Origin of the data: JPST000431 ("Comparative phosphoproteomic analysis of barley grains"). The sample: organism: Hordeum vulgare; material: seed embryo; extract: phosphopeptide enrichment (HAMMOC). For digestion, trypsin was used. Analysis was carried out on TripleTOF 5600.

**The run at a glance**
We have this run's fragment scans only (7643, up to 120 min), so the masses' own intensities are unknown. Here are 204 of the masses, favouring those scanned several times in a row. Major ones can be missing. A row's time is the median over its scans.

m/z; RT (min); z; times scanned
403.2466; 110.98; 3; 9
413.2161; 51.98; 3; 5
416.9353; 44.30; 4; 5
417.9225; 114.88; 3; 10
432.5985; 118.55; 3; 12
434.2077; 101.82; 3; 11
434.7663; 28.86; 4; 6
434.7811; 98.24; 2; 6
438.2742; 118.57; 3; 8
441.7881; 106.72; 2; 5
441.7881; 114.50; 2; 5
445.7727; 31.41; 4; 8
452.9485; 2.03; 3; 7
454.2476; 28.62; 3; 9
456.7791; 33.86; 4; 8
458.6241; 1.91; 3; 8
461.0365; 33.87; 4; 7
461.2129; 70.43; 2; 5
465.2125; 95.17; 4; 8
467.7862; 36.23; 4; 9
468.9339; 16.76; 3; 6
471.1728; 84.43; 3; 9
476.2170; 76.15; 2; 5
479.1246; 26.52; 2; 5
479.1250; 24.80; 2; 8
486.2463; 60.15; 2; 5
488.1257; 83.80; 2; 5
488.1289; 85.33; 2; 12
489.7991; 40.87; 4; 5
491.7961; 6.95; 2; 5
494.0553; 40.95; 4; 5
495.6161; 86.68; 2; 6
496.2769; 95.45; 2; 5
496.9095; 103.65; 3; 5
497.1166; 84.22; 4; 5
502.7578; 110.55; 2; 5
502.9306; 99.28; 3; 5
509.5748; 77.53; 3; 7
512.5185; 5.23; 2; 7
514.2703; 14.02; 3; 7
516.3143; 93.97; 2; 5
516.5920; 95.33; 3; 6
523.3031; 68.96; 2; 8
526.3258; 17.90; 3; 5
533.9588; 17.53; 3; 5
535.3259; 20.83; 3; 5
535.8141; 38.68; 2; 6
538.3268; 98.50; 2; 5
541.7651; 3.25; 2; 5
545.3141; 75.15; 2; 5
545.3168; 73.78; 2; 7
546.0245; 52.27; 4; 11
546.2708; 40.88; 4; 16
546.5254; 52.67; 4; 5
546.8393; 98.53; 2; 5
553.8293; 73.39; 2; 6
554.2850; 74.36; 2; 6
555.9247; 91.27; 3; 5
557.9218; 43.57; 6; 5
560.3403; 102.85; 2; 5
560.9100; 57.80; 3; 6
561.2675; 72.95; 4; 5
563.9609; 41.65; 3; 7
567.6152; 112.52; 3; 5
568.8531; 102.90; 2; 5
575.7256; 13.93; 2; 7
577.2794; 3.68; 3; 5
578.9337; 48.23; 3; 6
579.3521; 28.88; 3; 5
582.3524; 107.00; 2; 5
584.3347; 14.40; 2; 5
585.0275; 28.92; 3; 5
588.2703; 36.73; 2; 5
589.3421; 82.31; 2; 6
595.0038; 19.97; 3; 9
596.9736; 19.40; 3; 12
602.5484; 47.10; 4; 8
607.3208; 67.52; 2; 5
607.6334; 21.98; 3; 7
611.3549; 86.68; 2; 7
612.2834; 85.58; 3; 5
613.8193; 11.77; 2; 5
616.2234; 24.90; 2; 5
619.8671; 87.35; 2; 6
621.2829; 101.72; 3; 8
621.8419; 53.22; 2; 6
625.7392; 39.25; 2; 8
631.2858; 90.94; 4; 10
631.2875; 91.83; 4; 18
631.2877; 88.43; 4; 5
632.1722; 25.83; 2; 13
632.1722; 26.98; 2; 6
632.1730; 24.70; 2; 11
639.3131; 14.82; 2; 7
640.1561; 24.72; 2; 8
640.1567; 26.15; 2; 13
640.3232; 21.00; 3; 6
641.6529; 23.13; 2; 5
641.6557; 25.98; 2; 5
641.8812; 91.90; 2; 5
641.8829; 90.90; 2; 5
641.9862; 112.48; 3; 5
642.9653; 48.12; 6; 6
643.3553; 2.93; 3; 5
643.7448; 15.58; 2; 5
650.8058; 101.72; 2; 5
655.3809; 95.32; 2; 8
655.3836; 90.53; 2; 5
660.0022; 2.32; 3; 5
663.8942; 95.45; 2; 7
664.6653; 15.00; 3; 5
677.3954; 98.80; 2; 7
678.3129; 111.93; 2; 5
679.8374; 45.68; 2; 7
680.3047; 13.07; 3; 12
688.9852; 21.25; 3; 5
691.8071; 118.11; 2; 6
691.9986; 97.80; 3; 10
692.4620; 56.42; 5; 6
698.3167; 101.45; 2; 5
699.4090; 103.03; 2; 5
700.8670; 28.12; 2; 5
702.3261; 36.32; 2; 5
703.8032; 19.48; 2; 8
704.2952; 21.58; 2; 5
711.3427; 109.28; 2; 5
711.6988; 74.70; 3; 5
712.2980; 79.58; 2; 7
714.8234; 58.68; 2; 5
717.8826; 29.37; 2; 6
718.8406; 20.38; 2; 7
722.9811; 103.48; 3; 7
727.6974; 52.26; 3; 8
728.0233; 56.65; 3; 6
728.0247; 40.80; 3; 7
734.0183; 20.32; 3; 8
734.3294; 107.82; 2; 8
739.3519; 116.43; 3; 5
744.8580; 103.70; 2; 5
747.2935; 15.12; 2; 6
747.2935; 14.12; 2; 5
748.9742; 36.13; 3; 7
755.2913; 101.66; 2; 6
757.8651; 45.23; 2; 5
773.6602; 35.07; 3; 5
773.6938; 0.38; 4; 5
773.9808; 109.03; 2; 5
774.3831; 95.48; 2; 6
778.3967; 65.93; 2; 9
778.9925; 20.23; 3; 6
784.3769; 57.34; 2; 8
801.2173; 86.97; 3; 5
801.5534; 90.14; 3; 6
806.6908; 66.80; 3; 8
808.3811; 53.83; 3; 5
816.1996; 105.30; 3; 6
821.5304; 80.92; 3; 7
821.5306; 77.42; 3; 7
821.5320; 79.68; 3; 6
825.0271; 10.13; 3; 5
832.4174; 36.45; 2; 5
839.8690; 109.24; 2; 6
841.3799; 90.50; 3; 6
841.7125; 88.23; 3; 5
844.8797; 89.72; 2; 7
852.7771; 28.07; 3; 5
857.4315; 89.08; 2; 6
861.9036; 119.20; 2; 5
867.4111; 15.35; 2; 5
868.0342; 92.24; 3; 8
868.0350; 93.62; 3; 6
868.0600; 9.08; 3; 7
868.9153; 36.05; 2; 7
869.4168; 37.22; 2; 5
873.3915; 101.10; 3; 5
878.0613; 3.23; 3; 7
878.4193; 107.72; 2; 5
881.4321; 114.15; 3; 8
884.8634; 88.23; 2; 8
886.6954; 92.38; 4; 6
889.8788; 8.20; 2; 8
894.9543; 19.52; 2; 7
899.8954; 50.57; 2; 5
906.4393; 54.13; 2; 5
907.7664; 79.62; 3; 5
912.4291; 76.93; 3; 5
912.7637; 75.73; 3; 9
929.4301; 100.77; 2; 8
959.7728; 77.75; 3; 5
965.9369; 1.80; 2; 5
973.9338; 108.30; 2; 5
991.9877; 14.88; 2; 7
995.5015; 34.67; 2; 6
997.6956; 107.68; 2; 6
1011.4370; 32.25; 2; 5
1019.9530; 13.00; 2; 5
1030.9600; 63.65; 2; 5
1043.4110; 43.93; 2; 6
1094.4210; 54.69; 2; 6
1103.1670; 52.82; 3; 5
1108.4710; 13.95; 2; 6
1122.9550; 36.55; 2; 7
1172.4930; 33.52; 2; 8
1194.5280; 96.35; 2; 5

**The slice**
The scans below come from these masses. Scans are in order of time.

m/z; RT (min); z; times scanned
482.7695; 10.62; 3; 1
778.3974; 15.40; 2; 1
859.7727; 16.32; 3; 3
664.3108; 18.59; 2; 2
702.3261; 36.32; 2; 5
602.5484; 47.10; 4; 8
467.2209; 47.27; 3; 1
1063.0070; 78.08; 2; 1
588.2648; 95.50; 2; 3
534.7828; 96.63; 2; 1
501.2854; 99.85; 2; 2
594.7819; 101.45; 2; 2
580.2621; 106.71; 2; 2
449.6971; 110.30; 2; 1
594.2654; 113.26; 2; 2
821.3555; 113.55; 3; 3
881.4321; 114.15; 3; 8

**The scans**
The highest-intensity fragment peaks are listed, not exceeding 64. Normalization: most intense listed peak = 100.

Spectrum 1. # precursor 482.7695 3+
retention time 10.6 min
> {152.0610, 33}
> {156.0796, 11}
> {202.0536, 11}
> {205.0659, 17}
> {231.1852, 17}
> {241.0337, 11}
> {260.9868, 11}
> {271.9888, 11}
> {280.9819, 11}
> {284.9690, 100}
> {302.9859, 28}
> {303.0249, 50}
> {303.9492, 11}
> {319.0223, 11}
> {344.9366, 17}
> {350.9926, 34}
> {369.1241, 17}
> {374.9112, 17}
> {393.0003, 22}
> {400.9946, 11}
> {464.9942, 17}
Labelled peaks: -
Peptide candidates: none found

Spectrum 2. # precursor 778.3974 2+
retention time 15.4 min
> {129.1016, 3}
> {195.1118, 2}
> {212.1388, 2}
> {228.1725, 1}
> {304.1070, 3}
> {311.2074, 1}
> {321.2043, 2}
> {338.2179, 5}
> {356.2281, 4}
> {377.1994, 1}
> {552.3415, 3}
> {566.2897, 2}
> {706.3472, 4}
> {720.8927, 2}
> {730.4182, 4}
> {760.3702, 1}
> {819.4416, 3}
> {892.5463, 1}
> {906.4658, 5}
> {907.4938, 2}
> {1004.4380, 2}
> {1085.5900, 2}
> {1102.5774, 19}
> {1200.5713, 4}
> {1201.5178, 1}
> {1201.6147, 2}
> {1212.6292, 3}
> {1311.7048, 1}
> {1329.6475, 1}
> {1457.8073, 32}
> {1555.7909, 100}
Labelled peaks:
ion	m/z
y1-H2O	129.1016
b2	228.1725
b3-H2O	338.2179
b3	356.2281
b5	552.3415
y5	566.2897
y7-H3PO4	706.3472
y8-H3PO4	819.4416
y9-H3PO4	906.4658
y9	1004.4380
y11-H3PO4	1102.5774
y11	1200.5713
b13-H3PO4	1311.7048
Peptide candidates: {"KVQPVSLAS[Phospho]FNSAK": "85%", "KVQPVSLASFNS[Phospho]AK": "5%", "KVQPVS[Phospho]LASFNSAK": "5%"}

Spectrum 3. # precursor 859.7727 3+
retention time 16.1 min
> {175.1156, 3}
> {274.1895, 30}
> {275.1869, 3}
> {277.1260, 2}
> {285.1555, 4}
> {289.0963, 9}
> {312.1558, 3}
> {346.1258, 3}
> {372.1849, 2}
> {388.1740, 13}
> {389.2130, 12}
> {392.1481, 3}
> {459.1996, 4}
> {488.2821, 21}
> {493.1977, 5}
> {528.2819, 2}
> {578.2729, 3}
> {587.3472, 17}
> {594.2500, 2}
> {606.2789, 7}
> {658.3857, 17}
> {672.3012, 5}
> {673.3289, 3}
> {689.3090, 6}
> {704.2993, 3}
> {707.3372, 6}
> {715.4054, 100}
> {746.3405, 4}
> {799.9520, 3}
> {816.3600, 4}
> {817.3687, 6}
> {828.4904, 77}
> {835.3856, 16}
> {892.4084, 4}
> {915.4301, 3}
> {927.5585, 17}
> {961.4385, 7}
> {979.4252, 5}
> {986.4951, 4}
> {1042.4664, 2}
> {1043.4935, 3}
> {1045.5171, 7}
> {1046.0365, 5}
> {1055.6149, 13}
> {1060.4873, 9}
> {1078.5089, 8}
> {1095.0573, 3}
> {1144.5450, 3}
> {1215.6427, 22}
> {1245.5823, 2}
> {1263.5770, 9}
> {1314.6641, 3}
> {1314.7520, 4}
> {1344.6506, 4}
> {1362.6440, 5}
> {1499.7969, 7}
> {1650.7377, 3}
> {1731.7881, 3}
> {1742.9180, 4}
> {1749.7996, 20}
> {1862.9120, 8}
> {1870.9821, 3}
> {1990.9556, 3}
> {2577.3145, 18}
Labelled peaks:
ion	m/z
y1	175.1156
y2	274.1895
internal-VGQ	285.1555
internal-C[Carbamidomethyl]Q	289.0963
b3-H2O	312.1558
internal-TDE	346.1258
y3-NH3	372.1849
y3	389.2130
b4	459.1996
y4	488.2821
y5	587.3472
b5	606.2789
y6	658.3857
b6-H2O	689.3090
b6	707.3372
y7	715.4054
b7-H2O	746.3405
y15++	799.9520
b8-H2O	817.3687
y8	828.4904
b8	835.3856
b9	892.4084
y9	927.5585
b10-H2O	961.4385
b10	979.4252
y10	1055.6149
b11-H2O	1060.4873
b11	1078.5089
y11	1215.6427
b13-H2O	1245.5823
b13	1263.5770
b14-H2O	1344.6506
b14	1362.6440
y14	1499.7969
b16	1650.7377
b17-H2O	1731.7881
y17	1742.9180
b17	1749.7996
b18	1862.9120
y19	1870.9821
b20	1990.9556
Peptide candidates: {"ITDEFTGAGSVGQVC[Carbamidomethyl]QVIGAVVDVR": "99%"}

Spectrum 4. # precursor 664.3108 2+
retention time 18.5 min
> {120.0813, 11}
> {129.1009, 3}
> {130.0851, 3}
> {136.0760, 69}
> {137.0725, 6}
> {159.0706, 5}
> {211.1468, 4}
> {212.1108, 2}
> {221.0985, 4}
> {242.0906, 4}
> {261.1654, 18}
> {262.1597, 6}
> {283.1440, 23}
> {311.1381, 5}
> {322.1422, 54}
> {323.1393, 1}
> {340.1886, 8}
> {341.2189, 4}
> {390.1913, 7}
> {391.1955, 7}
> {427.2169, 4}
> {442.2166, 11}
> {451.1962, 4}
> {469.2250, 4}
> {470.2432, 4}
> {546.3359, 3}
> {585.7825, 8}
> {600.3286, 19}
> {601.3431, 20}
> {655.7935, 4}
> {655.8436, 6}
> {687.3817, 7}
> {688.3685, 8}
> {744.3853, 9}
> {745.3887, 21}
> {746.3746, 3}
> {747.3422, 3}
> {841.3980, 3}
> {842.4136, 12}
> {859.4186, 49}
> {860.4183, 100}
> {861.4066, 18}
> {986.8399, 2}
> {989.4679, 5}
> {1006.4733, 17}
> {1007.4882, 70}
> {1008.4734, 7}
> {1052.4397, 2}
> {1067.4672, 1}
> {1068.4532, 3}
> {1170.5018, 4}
Labelled peaks:
ion	m/z
Imm-F	120.0813
y1-H2O	129.1009
y1-NH3	130.0851
Imm-Y	136.0760
b3	322.1422
y4	390.1913
internal-SPLE	427.2169
b4-H2O	451.1962
y6	600.3286
precursor-NH3++	655.7935
y8	744.3853
y9-H2O	841.3980
y9	859.4186
y10-NH3	989.4679
y10	1006.4733
b10	1067.4672
Peptide candidates: {"TGYFN[Deamidated]GSPLEGGK": "99%"}

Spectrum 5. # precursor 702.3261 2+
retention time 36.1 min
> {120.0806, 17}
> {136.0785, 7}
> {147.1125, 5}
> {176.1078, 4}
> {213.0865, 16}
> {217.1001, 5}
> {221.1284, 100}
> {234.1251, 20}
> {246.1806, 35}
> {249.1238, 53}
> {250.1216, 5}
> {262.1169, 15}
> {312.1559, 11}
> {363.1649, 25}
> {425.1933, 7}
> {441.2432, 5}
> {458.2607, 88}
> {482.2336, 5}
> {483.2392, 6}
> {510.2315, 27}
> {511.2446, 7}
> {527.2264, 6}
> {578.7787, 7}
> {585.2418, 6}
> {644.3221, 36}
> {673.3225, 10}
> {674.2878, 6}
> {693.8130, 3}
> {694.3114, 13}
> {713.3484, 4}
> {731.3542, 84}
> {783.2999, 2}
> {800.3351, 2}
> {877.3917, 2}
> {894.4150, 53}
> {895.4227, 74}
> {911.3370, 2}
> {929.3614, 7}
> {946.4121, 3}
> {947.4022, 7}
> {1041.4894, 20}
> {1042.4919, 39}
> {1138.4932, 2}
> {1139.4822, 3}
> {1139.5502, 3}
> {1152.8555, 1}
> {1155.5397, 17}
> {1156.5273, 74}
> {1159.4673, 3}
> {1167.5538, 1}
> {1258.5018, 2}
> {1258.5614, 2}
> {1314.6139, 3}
Labelled peaks:
ion	m/z
Imm-F	120.0806
Imm-Y	136.0785
y1	147.1125
internal-PD	213.0865
a2	221.1284
internal-FN-CO	234.1251
y2	246.1806
b2	249.1238
internal-FN	262.1169
internal-PDV	312.1559
b3	363.1649
y4	458.2607
b4	510.2315
y6	644.3221
precursor-NH3++	693.8130
y7-H2O	713.3484
y7	731.3542
b7-NH3	800.3351
y8-NH3	877.3917
y8	894.4150
b8-NH3	929.3614
y9	1041.4894
y10-NH3	1138.4932
y10	1155.5397
Peptide candidates: {"TFNFYSGEPDVK": "99%"}

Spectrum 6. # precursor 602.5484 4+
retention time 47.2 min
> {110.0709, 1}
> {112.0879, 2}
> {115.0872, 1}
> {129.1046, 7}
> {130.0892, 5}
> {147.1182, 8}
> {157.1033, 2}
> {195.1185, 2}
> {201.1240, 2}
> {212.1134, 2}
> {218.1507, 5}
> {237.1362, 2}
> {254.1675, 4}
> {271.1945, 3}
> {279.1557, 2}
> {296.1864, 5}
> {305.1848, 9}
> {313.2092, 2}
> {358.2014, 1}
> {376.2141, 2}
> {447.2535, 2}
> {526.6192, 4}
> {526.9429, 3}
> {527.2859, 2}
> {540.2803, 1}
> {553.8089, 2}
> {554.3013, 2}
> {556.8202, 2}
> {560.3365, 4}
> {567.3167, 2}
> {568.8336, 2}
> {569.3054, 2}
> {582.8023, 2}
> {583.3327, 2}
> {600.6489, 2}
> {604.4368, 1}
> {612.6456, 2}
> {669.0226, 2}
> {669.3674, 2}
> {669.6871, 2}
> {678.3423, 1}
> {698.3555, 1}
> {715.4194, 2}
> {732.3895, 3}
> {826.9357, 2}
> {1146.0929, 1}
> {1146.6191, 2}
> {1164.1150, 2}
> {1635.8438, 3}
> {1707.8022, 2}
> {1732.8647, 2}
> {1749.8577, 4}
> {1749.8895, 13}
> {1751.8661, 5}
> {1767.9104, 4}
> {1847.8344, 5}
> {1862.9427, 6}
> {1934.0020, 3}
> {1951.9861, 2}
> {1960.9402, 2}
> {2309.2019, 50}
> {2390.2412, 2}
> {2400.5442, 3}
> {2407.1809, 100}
Labelled peaks:
ion	m/z
Imm-H	110.0709
Imm-R-NH3	112.0879
y2-NH3	201.1240
y2	218.1507
b2-NH3	296.1864
y3	305.1848
b2	313.2092
y4-H2O	358.2014
y4	376.2141
y5	447.2535
y6	560.3365
b11++	669.3674
y8	732.3895
b17-H3PO4	1749.8577
b17	1847.8344
b18-H3PO4	1862.9427
b19-H3PO4	1934.0020
b18	1960.9402
precursor	2407.1809
Peptide candidates: {"RRPPPQQHRPSGGGS[Phospho]GDLAASAK": "80%", "RRPPPQQHRPS[Phospho]GGGSGDLAASAK": "5%"}

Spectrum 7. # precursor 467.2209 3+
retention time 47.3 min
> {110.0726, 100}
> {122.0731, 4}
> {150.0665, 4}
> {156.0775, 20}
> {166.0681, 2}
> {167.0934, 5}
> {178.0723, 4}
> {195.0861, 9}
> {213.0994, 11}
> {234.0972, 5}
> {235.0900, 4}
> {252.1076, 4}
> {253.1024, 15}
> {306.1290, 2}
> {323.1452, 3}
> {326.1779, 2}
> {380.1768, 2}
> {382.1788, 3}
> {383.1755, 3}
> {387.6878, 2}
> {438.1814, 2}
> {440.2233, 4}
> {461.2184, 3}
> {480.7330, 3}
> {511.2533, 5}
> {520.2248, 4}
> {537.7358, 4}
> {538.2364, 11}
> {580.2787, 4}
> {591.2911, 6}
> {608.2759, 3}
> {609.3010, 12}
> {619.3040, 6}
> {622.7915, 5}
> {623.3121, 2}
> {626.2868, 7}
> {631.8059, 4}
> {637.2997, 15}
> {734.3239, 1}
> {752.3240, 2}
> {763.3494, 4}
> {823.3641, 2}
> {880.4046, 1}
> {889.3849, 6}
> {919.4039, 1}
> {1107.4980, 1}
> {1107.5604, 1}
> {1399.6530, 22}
Labelled peaks: -
Peptide candidates: none found

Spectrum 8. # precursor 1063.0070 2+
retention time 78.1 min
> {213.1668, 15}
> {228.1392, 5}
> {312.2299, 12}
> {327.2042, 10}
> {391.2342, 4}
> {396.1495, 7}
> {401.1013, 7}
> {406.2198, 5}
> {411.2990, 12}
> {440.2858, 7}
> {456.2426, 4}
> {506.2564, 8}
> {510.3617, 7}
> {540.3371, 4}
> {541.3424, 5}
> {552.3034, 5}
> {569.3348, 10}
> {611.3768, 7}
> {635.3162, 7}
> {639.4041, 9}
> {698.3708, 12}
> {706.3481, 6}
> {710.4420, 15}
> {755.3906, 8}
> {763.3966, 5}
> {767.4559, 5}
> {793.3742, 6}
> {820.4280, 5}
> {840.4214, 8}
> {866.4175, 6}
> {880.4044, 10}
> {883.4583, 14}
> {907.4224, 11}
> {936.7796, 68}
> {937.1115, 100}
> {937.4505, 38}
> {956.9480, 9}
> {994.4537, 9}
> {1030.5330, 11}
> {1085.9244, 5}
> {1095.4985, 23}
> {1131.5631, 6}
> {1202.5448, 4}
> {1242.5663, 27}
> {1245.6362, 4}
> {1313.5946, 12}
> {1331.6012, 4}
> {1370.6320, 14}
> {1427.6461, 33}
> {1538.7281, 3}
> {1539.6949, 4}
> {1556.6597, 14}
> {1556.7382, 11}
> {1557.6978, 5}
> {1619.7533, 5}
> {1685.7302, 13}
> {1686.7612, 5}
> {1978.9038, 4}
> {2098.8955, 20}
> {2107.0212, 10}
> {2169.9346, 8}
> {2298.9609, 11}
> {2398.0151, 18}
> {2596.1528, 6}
Labelled peaks:
ion	m/z
b3	327.2042
y3	391.2342
b4	440.2858
y4	506.2564
b5-NH3	552.3034
b5	569.3348
y5	635.3162
b6	698.3708
y6	706.3481
b7	755.3906
y7	793.3742
b9-NH3	866.4175
y8	880.4044
b9	883.4583
y18++	956.9480
y9	994.4537
b10	1030.5330
y10	1095.4985
b11	1131.5631
y11	1242.5663
y12	1313.5946
y13	1370.6320
y14	1427.6461
y15	1556.6597
b16	1619.7533
y16	1685.7302
b19	1978.9038
Peptide candidates: {"VLNLEEGGAFTNSSAEDMLK": "99%"}

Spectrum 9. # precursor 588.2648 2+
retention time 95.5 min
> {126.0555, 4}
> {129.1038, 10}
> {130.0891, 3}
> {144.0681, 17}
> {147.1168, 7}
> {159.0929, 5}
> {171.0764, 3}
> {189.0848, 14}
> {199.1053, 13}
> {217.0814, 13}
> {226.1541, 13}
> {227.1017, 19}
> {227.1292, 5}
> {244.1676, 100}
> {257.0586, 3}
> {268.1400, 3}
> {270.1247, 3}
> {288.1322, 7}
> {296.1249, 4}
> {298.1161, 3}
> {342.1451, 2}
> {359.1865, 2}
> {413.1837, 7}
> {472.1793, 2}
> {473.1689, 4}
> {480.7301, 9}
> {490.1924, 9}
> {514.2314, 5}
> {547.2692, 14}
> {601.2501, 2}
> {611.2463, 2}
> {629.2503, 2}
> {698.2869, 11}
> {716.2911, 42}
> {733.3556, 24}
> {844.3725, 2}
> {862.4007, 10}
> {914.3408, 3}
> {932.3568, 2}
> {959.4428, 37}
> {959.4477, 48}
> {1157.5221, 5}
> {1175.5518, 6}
Labelled peaks:
ion	m/z
Imm-W	159.0929
a2	189.0848
internal-TP	199.1053
b2	217.0814
y2-H2O	226.1541
internal-PE	227.1017
y2	244.1676
internal-WT-H2O	270.1247
internal-WT	288.1322
b3-H2O	296.1249
y3	359.1865
internal-PEW	413.1837
internal-WTSD	490.1924
internal-TPEW	514.2314
y5	547.2692
b5-H2O	611.2463
b5	629.2503
internal-PEWTSD	716.2911
y6	733.3556
y7-H2O	844.3725
y7	862.4007
b8-H2O	914.3408
b8	932.3568
y8	959.4477
Peptide candidates: {"DTPEWTSDPK": "99%"}

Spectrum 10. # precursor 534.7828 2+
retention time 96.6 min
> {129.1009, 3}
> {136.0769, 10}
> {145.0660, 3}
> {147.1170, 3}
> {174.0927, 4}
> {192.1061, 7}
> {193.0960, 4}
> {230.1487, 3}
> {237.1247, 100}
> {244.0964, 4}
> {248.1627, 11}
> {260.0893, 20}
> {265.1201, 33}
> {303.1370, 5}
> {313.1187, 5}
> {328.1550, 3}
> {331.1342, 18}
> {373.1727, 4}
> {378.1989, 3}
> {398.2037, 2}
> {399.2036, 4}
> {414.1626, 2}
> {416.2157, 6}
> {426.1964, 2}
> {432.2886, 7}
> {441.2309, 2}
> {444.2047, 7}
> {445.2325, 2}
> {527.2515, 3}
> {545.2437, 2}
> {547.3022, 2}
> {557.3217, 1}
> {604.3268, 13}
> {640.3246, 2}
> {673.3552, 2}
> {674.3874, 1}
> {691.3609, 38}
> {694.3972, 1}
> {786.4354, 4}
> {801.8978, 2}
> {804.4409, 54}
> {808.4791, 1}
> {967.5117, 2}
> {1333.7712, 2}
Labelled peaks:
ion	m/z
y1-H2O	129.1009
Imm-Y	136.0769
y2-H2O	230.1487
a2	237.1247
y2	248.1627
internal-SGD	260.0893
b2	265.1201
internal-ISGD	373.1727
b3	378.1989
y4	432.2886
y5	547.3022
y6	604.3268
y7-H2O	673.3552
y7	691.3609
y8-H2O	786.4354
y8	804.4409
y9	967.5117
Peptide candidates: {"TYISGDAITK": "99%"}

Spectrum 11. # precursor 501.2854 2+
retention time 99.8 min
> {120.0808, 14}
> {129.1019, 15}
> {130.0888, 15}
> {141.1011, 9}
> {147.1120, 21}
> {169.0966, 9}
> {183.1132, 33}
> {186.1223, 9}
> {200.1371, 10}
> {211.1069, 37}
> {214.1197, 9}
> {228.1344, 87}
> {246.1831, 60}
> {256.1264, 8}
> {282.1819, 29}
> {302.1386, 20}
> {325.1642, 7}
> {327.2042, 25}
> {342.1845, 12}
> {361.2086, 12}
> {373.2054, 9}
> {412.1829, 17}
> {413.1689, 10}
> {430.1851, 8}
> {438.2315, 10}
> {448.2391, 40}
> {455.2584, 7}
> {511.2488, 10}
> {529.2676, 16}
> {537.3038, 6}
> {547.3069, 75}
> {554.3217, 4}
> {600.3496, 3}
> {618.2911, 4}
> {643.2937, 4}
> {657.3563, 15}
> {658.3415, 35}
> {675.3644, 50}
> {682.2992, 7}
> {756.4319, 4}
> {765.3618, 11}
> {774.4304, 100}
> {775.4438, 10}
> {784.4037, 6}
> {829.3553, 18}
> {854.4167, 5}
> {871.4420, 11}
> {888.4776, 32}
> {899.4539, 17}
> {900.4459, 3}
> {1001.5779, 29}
Labelled peaks:
ion	m/z
y1-H2O	129.1019
y1-NH3	130.0888
y1	147.1120
internal-NV-CO	186.1223
a2	200.1371
b2-NH3	211.1069
internal-NV	214.1197
b2	228.1344
y2	246.1831
b3	327.2042
y3	361.2086
b4-NH3	438.2315
y4	448.2391
b4	455.2584
b5-NH3	537.3038
y5	547.3069
b5	554.3217
y6-H2O	657.3563
y6-NH3	658.3415
y6	675.3644
y7-H2O	756.4319
y7	774.4304
y8-NH3	871.4420
y8	888.4776
Peptide candidates: {"LNVQVSDVK": "99%"}

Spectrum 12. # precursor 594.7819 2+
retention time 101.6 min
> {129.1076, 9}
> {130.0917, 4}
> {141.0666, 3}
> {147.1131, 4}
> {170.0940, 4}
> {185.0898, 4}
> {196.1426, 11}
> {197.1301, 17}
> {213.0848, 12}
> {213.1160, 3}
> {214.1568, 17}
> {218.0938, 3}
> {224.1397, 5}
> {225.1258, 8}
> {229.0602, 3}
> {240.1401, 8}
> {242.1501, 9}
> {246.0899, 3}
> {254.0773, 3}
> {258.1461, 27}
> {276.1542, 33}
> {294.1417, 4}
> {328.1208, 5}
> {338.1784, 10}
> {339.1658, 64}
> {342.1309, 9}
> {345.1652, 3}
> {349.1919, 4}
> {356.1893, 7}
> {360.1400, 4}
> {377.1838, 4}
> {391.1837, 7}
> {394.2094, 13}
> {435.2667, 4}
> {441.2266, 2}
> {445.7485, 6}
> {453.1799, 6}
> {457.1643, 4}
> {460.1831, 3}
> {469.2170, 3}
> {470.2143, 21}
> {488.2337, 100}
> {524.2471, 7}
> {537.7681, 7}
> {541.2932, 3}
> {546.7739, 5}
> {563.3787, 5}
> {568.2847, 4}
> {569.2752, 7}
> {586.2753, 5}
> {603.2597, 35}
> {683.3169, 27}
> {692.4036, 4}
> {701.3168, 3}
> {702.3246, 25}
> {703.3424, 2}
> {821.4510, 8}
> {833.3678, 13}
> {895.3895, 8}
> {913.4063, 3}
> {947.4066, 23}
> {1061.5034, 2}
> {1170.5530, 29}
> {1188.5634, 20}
Labelled peaks:
ion	m/z
y1	147.1131
internal-DP-CO	185.0898
internal-DP	213.0848
a2	214.1568
internal-NM-CO	218.0938
b2-H2O	224.1397
b2-NH3	225.1258
b2	242.1501
internal-NM	246.0899
y2-H2O	258.1461
y2	276.1542
b3-H2O	338.1784
b3-NH3	339.1658
internal-PDE	342.1309
b3	356.1893
y3	391.1837
internal-NMVD	460.1831
b4-H2O	469.2170
b4-NH3	470.2143
y4	488.2337
b5-H2O	568.2847
b5-NH3	569.2752
precursor-NH3++	586.2753
y5	603.2597
b6-H2O	683.3169
b6	701.3168
y6	702.3246
y7	833.3678
b8-H2O	895.3895
b8	913.4063
y8	947.4066
Peptide candidates: {"QLNMVDPDEK": "99%"}

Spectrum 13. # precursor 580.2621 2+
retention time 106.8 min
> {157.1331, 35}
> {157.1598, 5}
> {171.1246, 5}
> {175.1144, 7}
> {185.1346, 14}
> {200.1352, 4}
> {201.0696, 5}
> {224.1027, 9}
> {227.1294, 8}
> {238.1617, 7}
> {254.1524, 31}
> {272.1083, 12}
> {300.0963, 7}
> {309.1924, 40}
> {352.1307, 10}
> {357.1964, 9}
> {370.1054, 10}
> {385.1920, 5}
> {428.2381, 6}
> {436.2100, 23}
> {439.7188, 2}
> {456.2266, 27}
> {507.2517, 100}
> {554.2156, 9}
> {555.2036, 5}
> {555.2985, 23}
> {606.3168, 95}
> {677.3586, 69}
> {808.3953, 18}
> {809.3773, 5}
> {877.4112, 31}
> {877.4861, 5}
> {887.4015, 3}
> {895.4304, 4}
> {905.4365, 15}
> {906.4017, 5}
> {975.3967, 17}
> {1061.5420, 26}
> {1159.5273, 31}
Labelled peaks:
ion	m/z
a2	157.1331
b3-H3PO4	254.1524
b3	352.1307
b4-H3PO4	385.1920
y4	436.2100
b5-H3PO4	456.2266
y5	507.2517
b6-H3PO4	555.2985
y6	606.3168
y7	677.3586
y8	808.3953
y9-H3PO4	877.4112
y9	975.3967
Peptide candidates: {"AIS[Phospho]MAVASSSR": "99%"}

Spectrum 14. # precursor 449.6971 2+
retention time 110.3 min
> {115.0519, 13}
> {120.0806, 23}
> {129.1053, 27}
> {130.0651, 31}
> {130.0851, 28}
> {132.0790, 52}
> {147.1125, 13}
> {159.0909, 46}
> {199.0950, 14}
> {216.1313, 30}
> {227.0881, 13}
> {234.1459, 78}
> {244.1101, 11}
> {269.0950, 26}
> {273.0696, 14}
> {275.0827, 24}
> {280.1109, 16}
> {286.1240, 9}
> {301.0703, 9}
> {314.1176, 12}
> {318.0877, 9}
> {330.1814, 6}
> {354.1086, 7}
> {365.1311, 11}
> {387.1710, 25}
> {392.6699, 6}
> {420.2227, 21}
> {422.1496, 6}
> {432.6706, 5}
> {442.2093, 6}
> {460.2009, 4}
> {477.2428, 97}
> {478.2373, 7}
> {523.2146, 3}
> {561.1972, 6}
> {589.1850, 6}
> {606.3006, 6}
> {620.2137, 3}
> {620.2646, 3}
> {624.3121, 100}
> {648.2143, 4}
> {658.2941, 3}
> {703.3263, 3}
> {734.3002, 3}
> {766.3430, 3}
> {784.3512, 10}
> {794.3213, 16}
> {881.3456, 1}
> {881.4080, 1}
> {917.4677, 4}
Labelled peaks:
ion	m/z
Imm-F	120.0806
y1-NH3	130.0851
y1	147.1125
Imm-W	159.0909
y2-H2O	216.1313
y2	234.1459
b2	275.0827
y6++	392.6699
y3	420.2227
b3	422.1496
y4	477.2428
y5-H2O	606.3006
y5	624.3121
b5-NH3	648.2143
y6-H2O	766.3430
y6	784.3512
Peptide candidates: {"NC[Carbamidomethyl]FGWSK": "99%"}

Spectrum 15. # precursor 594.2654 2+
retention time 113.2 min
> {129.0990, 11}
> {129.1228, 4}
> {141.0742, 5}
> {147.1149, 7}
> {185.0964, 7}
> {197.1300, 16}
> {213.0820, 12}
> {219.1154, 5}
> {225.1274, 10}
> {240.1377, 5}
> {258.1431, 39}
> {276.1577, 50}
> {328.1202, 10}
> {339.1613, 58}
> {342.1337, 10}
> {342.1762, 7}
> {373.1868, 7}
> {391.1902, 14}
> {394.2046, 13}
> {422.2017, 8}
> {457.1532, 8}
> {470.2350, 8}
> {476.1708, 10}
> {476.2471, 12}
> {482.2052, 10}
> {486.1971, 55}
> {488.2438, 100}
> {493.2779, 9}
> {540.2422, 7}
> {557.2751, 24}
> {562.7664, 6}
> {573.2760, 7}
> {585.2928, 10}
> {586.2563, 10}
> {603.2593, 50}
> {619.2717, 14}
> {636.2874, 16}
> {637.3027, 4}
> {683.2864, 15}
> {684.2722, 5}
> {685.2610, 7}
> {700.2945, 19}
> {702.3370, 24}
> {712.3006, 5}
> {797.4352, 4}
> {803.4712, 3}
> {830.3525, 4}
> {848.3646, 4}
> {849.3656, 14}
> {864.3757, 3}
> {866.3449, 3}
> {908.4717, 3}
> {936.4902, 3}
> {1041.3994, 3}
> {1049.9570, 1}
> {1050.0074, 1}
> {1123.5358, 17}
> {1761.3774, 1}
Compared with scan 12, the neutral mass is about 1.03 Da lighter. Shared peaks include scan 12's y1, y2, y4, y5 and y6. Moved by the same mass: scan 12's b6 to 700.2945.
Labelled peaks:
ion	m/z
y1	147.1149
a2	197.1300
b2	225.1274
y2-H2O	258.1431
y2	276.1577
b3	339.1613
b4-CH4SO	422.2017
internal-DPDE	457.1532
y8++	482.2052
b4	486.1971
y4	488.2438
y5	603.2593
b6	700.2945
y6	702.3370
y7	849.3656
b9	1041.3994
Peptide candidates: {"[Gln->pyro-Glu]-QLNM[Oxidation]VDPDEK": "99%"}

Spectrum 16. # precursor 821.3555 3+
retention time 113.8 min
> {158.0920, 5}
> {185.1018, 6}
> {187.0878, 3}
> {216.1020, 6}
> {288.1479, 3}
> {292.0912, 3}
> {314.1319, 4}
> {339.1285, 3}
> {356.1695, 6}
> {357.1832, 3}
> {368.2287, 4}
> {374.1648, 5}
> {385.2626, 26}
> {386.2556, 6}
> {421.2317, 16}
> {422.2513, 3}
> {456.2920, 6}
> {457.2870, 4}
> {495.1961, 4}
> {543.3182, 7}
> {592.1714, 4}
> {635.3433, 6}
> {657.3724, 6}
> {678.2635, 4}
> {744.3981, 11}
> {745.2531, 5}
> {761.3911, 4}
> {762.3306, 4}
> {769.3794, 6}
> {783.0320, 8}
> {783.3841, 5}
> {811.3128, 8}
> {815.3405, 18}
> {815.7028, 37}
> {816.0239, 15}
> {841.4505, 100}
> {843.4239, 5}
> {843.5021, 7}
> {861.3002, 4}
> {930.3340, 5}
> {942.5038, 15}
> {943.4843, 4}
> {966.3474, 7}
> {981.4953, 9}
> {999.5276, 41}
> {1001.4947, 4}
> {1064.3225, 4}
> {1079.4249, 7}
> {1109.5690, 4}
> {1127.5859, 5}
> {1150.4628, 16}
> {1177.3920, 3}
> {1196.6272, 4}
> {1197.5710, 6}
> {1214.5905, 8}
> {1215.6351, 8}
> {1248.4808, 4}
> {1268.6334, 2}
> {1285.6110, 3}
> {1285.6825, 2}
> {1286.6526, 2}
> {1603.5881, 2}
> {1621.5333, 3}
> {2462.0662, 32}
Labelled peaks:
ion	m/z
a2	158.0920
y3-NH3	368.2287
b4	374.1648
y3	385.2626
y8++	421.2317
y4	456.2920
y5	543.3182
y6	657.3724
y7	744.3981
precursor-H2O+++	815.3405
y8	841.4505
y9	942.5038
b10-H3PO4	966.3474
y10-H2O	981.4953
y10	999.5276
b10	1064.3225
b11-H3PO4	1079.4249
y11-H2O	1109.5690
y11	1127.5859
b12-H3PO4	1150.4628
b11	1177.3920
y12-NH3	1197.5710
y12	1214.5905
y13-NH3	1268.6334
b16-H2O	1603.5881
Peptide candidates: {"NASTS[Phospho]SDM[Oxidation]SSLASQGTPSNSAPLR": "35%", "NASTSS[Phospho]DM[Oxidation]SSLASQGTPSNSAPLR": "30%", "NASTSSDM[Oxidation]S[Phospho]SLASQGTPSNSAPLR": "20%", "NASTSSDM[Oxidation]SS[Phospho]LASQGTPSNSAPLR": "5%"}

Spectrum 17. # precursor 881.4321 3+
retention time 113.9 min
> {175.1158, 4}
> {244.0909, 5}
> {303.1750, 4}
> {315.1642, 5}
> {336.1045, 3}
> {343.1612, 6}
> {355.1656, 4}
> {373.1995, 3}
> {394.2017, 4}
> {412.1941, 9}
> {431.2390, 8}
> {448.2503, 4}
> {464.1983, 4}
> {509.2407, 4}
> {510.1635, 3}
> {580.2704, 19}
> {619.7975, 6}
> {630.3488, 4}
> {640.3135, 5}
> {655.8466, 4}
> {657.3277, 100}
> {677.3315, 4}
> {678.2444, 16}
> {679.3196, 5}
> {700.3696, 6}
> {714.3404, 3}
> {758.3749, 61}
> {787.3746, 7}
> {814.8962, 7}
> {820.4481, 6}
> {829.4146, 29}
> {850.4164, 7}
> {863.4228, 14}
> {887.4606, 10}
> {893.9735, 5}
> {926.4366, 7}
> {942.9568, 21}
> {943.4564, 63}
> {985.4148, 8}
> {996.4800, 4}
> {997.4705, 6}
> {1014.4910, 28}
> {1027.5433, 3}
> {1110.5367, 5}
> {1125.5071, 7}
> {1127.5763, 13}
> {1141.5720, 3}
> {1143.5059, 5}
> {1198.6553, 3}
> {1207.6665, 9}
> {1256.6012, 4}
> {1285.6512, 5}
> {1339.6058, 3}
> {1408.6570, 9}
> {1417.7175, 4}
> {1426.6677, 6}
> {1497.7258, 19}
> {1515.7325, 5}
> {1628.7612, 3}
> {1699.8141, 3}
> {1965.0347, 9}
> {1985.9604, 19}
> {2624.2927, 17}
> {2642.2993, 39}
Labelled peaks:
ion	m/z
y1	175.1158
b3	244.0909
y2	303.1750
a4	315.1642
b4	343.1612
y3	431.2390
b6-H3PO4	509.2407
b5	510.1635
b7-H3PO4	580.2704
y5-NH3	640.3135
y5	657.3277
b8-H3PO4	677.3315
b7	678.2444
y6	758.3749
y7	829.4146
b10-H3PO4	887.4606
y8-NH3	926.4366
y8	943.4564
y9-H2O	996.4800
y9-NH3	997.4705
y9	1014.4910
y10-NH3	1110.5367
b12-H2O	1125.5071
y10	1127.5763
y22-H2O++	1141.5720
b12	1143.5059
b13	1256.6012
y12	1285.6512
b14-H2O	1339.6058
b16-H3PO4	1417.7175
b15-H2O	1426.6677
b16-H2O	1497.7258
b16	1515.7325
b17	1628.7612
b18	1699.8141
y19	1965.0347
b21	1985.9604
Peptide candidates: {"DAGVS[Phospho]PAPPIGTLTSALANATPEQQR": "99%"}

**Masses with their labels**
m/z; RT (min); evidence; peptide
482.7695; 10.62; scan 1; unknown
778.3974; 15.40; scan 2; KVQPVSLAS[Phospho]FNSAK (site uncertain)
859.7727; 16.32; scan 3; ITDEFTGAGSVGQVC[Carbamidomethyl]QVIGAVVDVR
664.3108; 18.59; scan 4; TGYFN[Deamidated]GSPLEGGK
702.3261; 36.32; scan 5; TFNFYSGEPDVK
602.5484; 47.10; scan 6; RRPPPQQHRPSGGGS[Phospho]GDLAASAK (site uncertain)
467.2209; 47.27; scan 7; unknown
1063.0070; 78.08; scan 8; VLNLEEGGAFTNSSAEDMLK
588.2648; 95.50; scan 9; DTPEWTSDPK
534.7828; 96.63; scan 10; TYISGDAITK
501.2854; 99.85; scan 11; LNVQVSDVK
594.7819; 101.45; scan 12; QLNMVDPDEK
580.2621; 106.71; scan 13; AIS[Phospho]MAVASSSR
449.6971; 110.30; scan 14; NC[Carbamidomethyl]FGWSK
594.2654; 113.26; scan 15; [Gln->pyro-Glu]-QLNM[Oxidation]VDPDEK
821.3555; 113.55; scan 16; NASTS[Phospho]SDM[Oxidation]SSLASQGTPSNSAPLR (site uncertain)
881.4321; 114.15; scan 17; DAGVS[Phospho]PAPPIGTLTSALANATPEQQR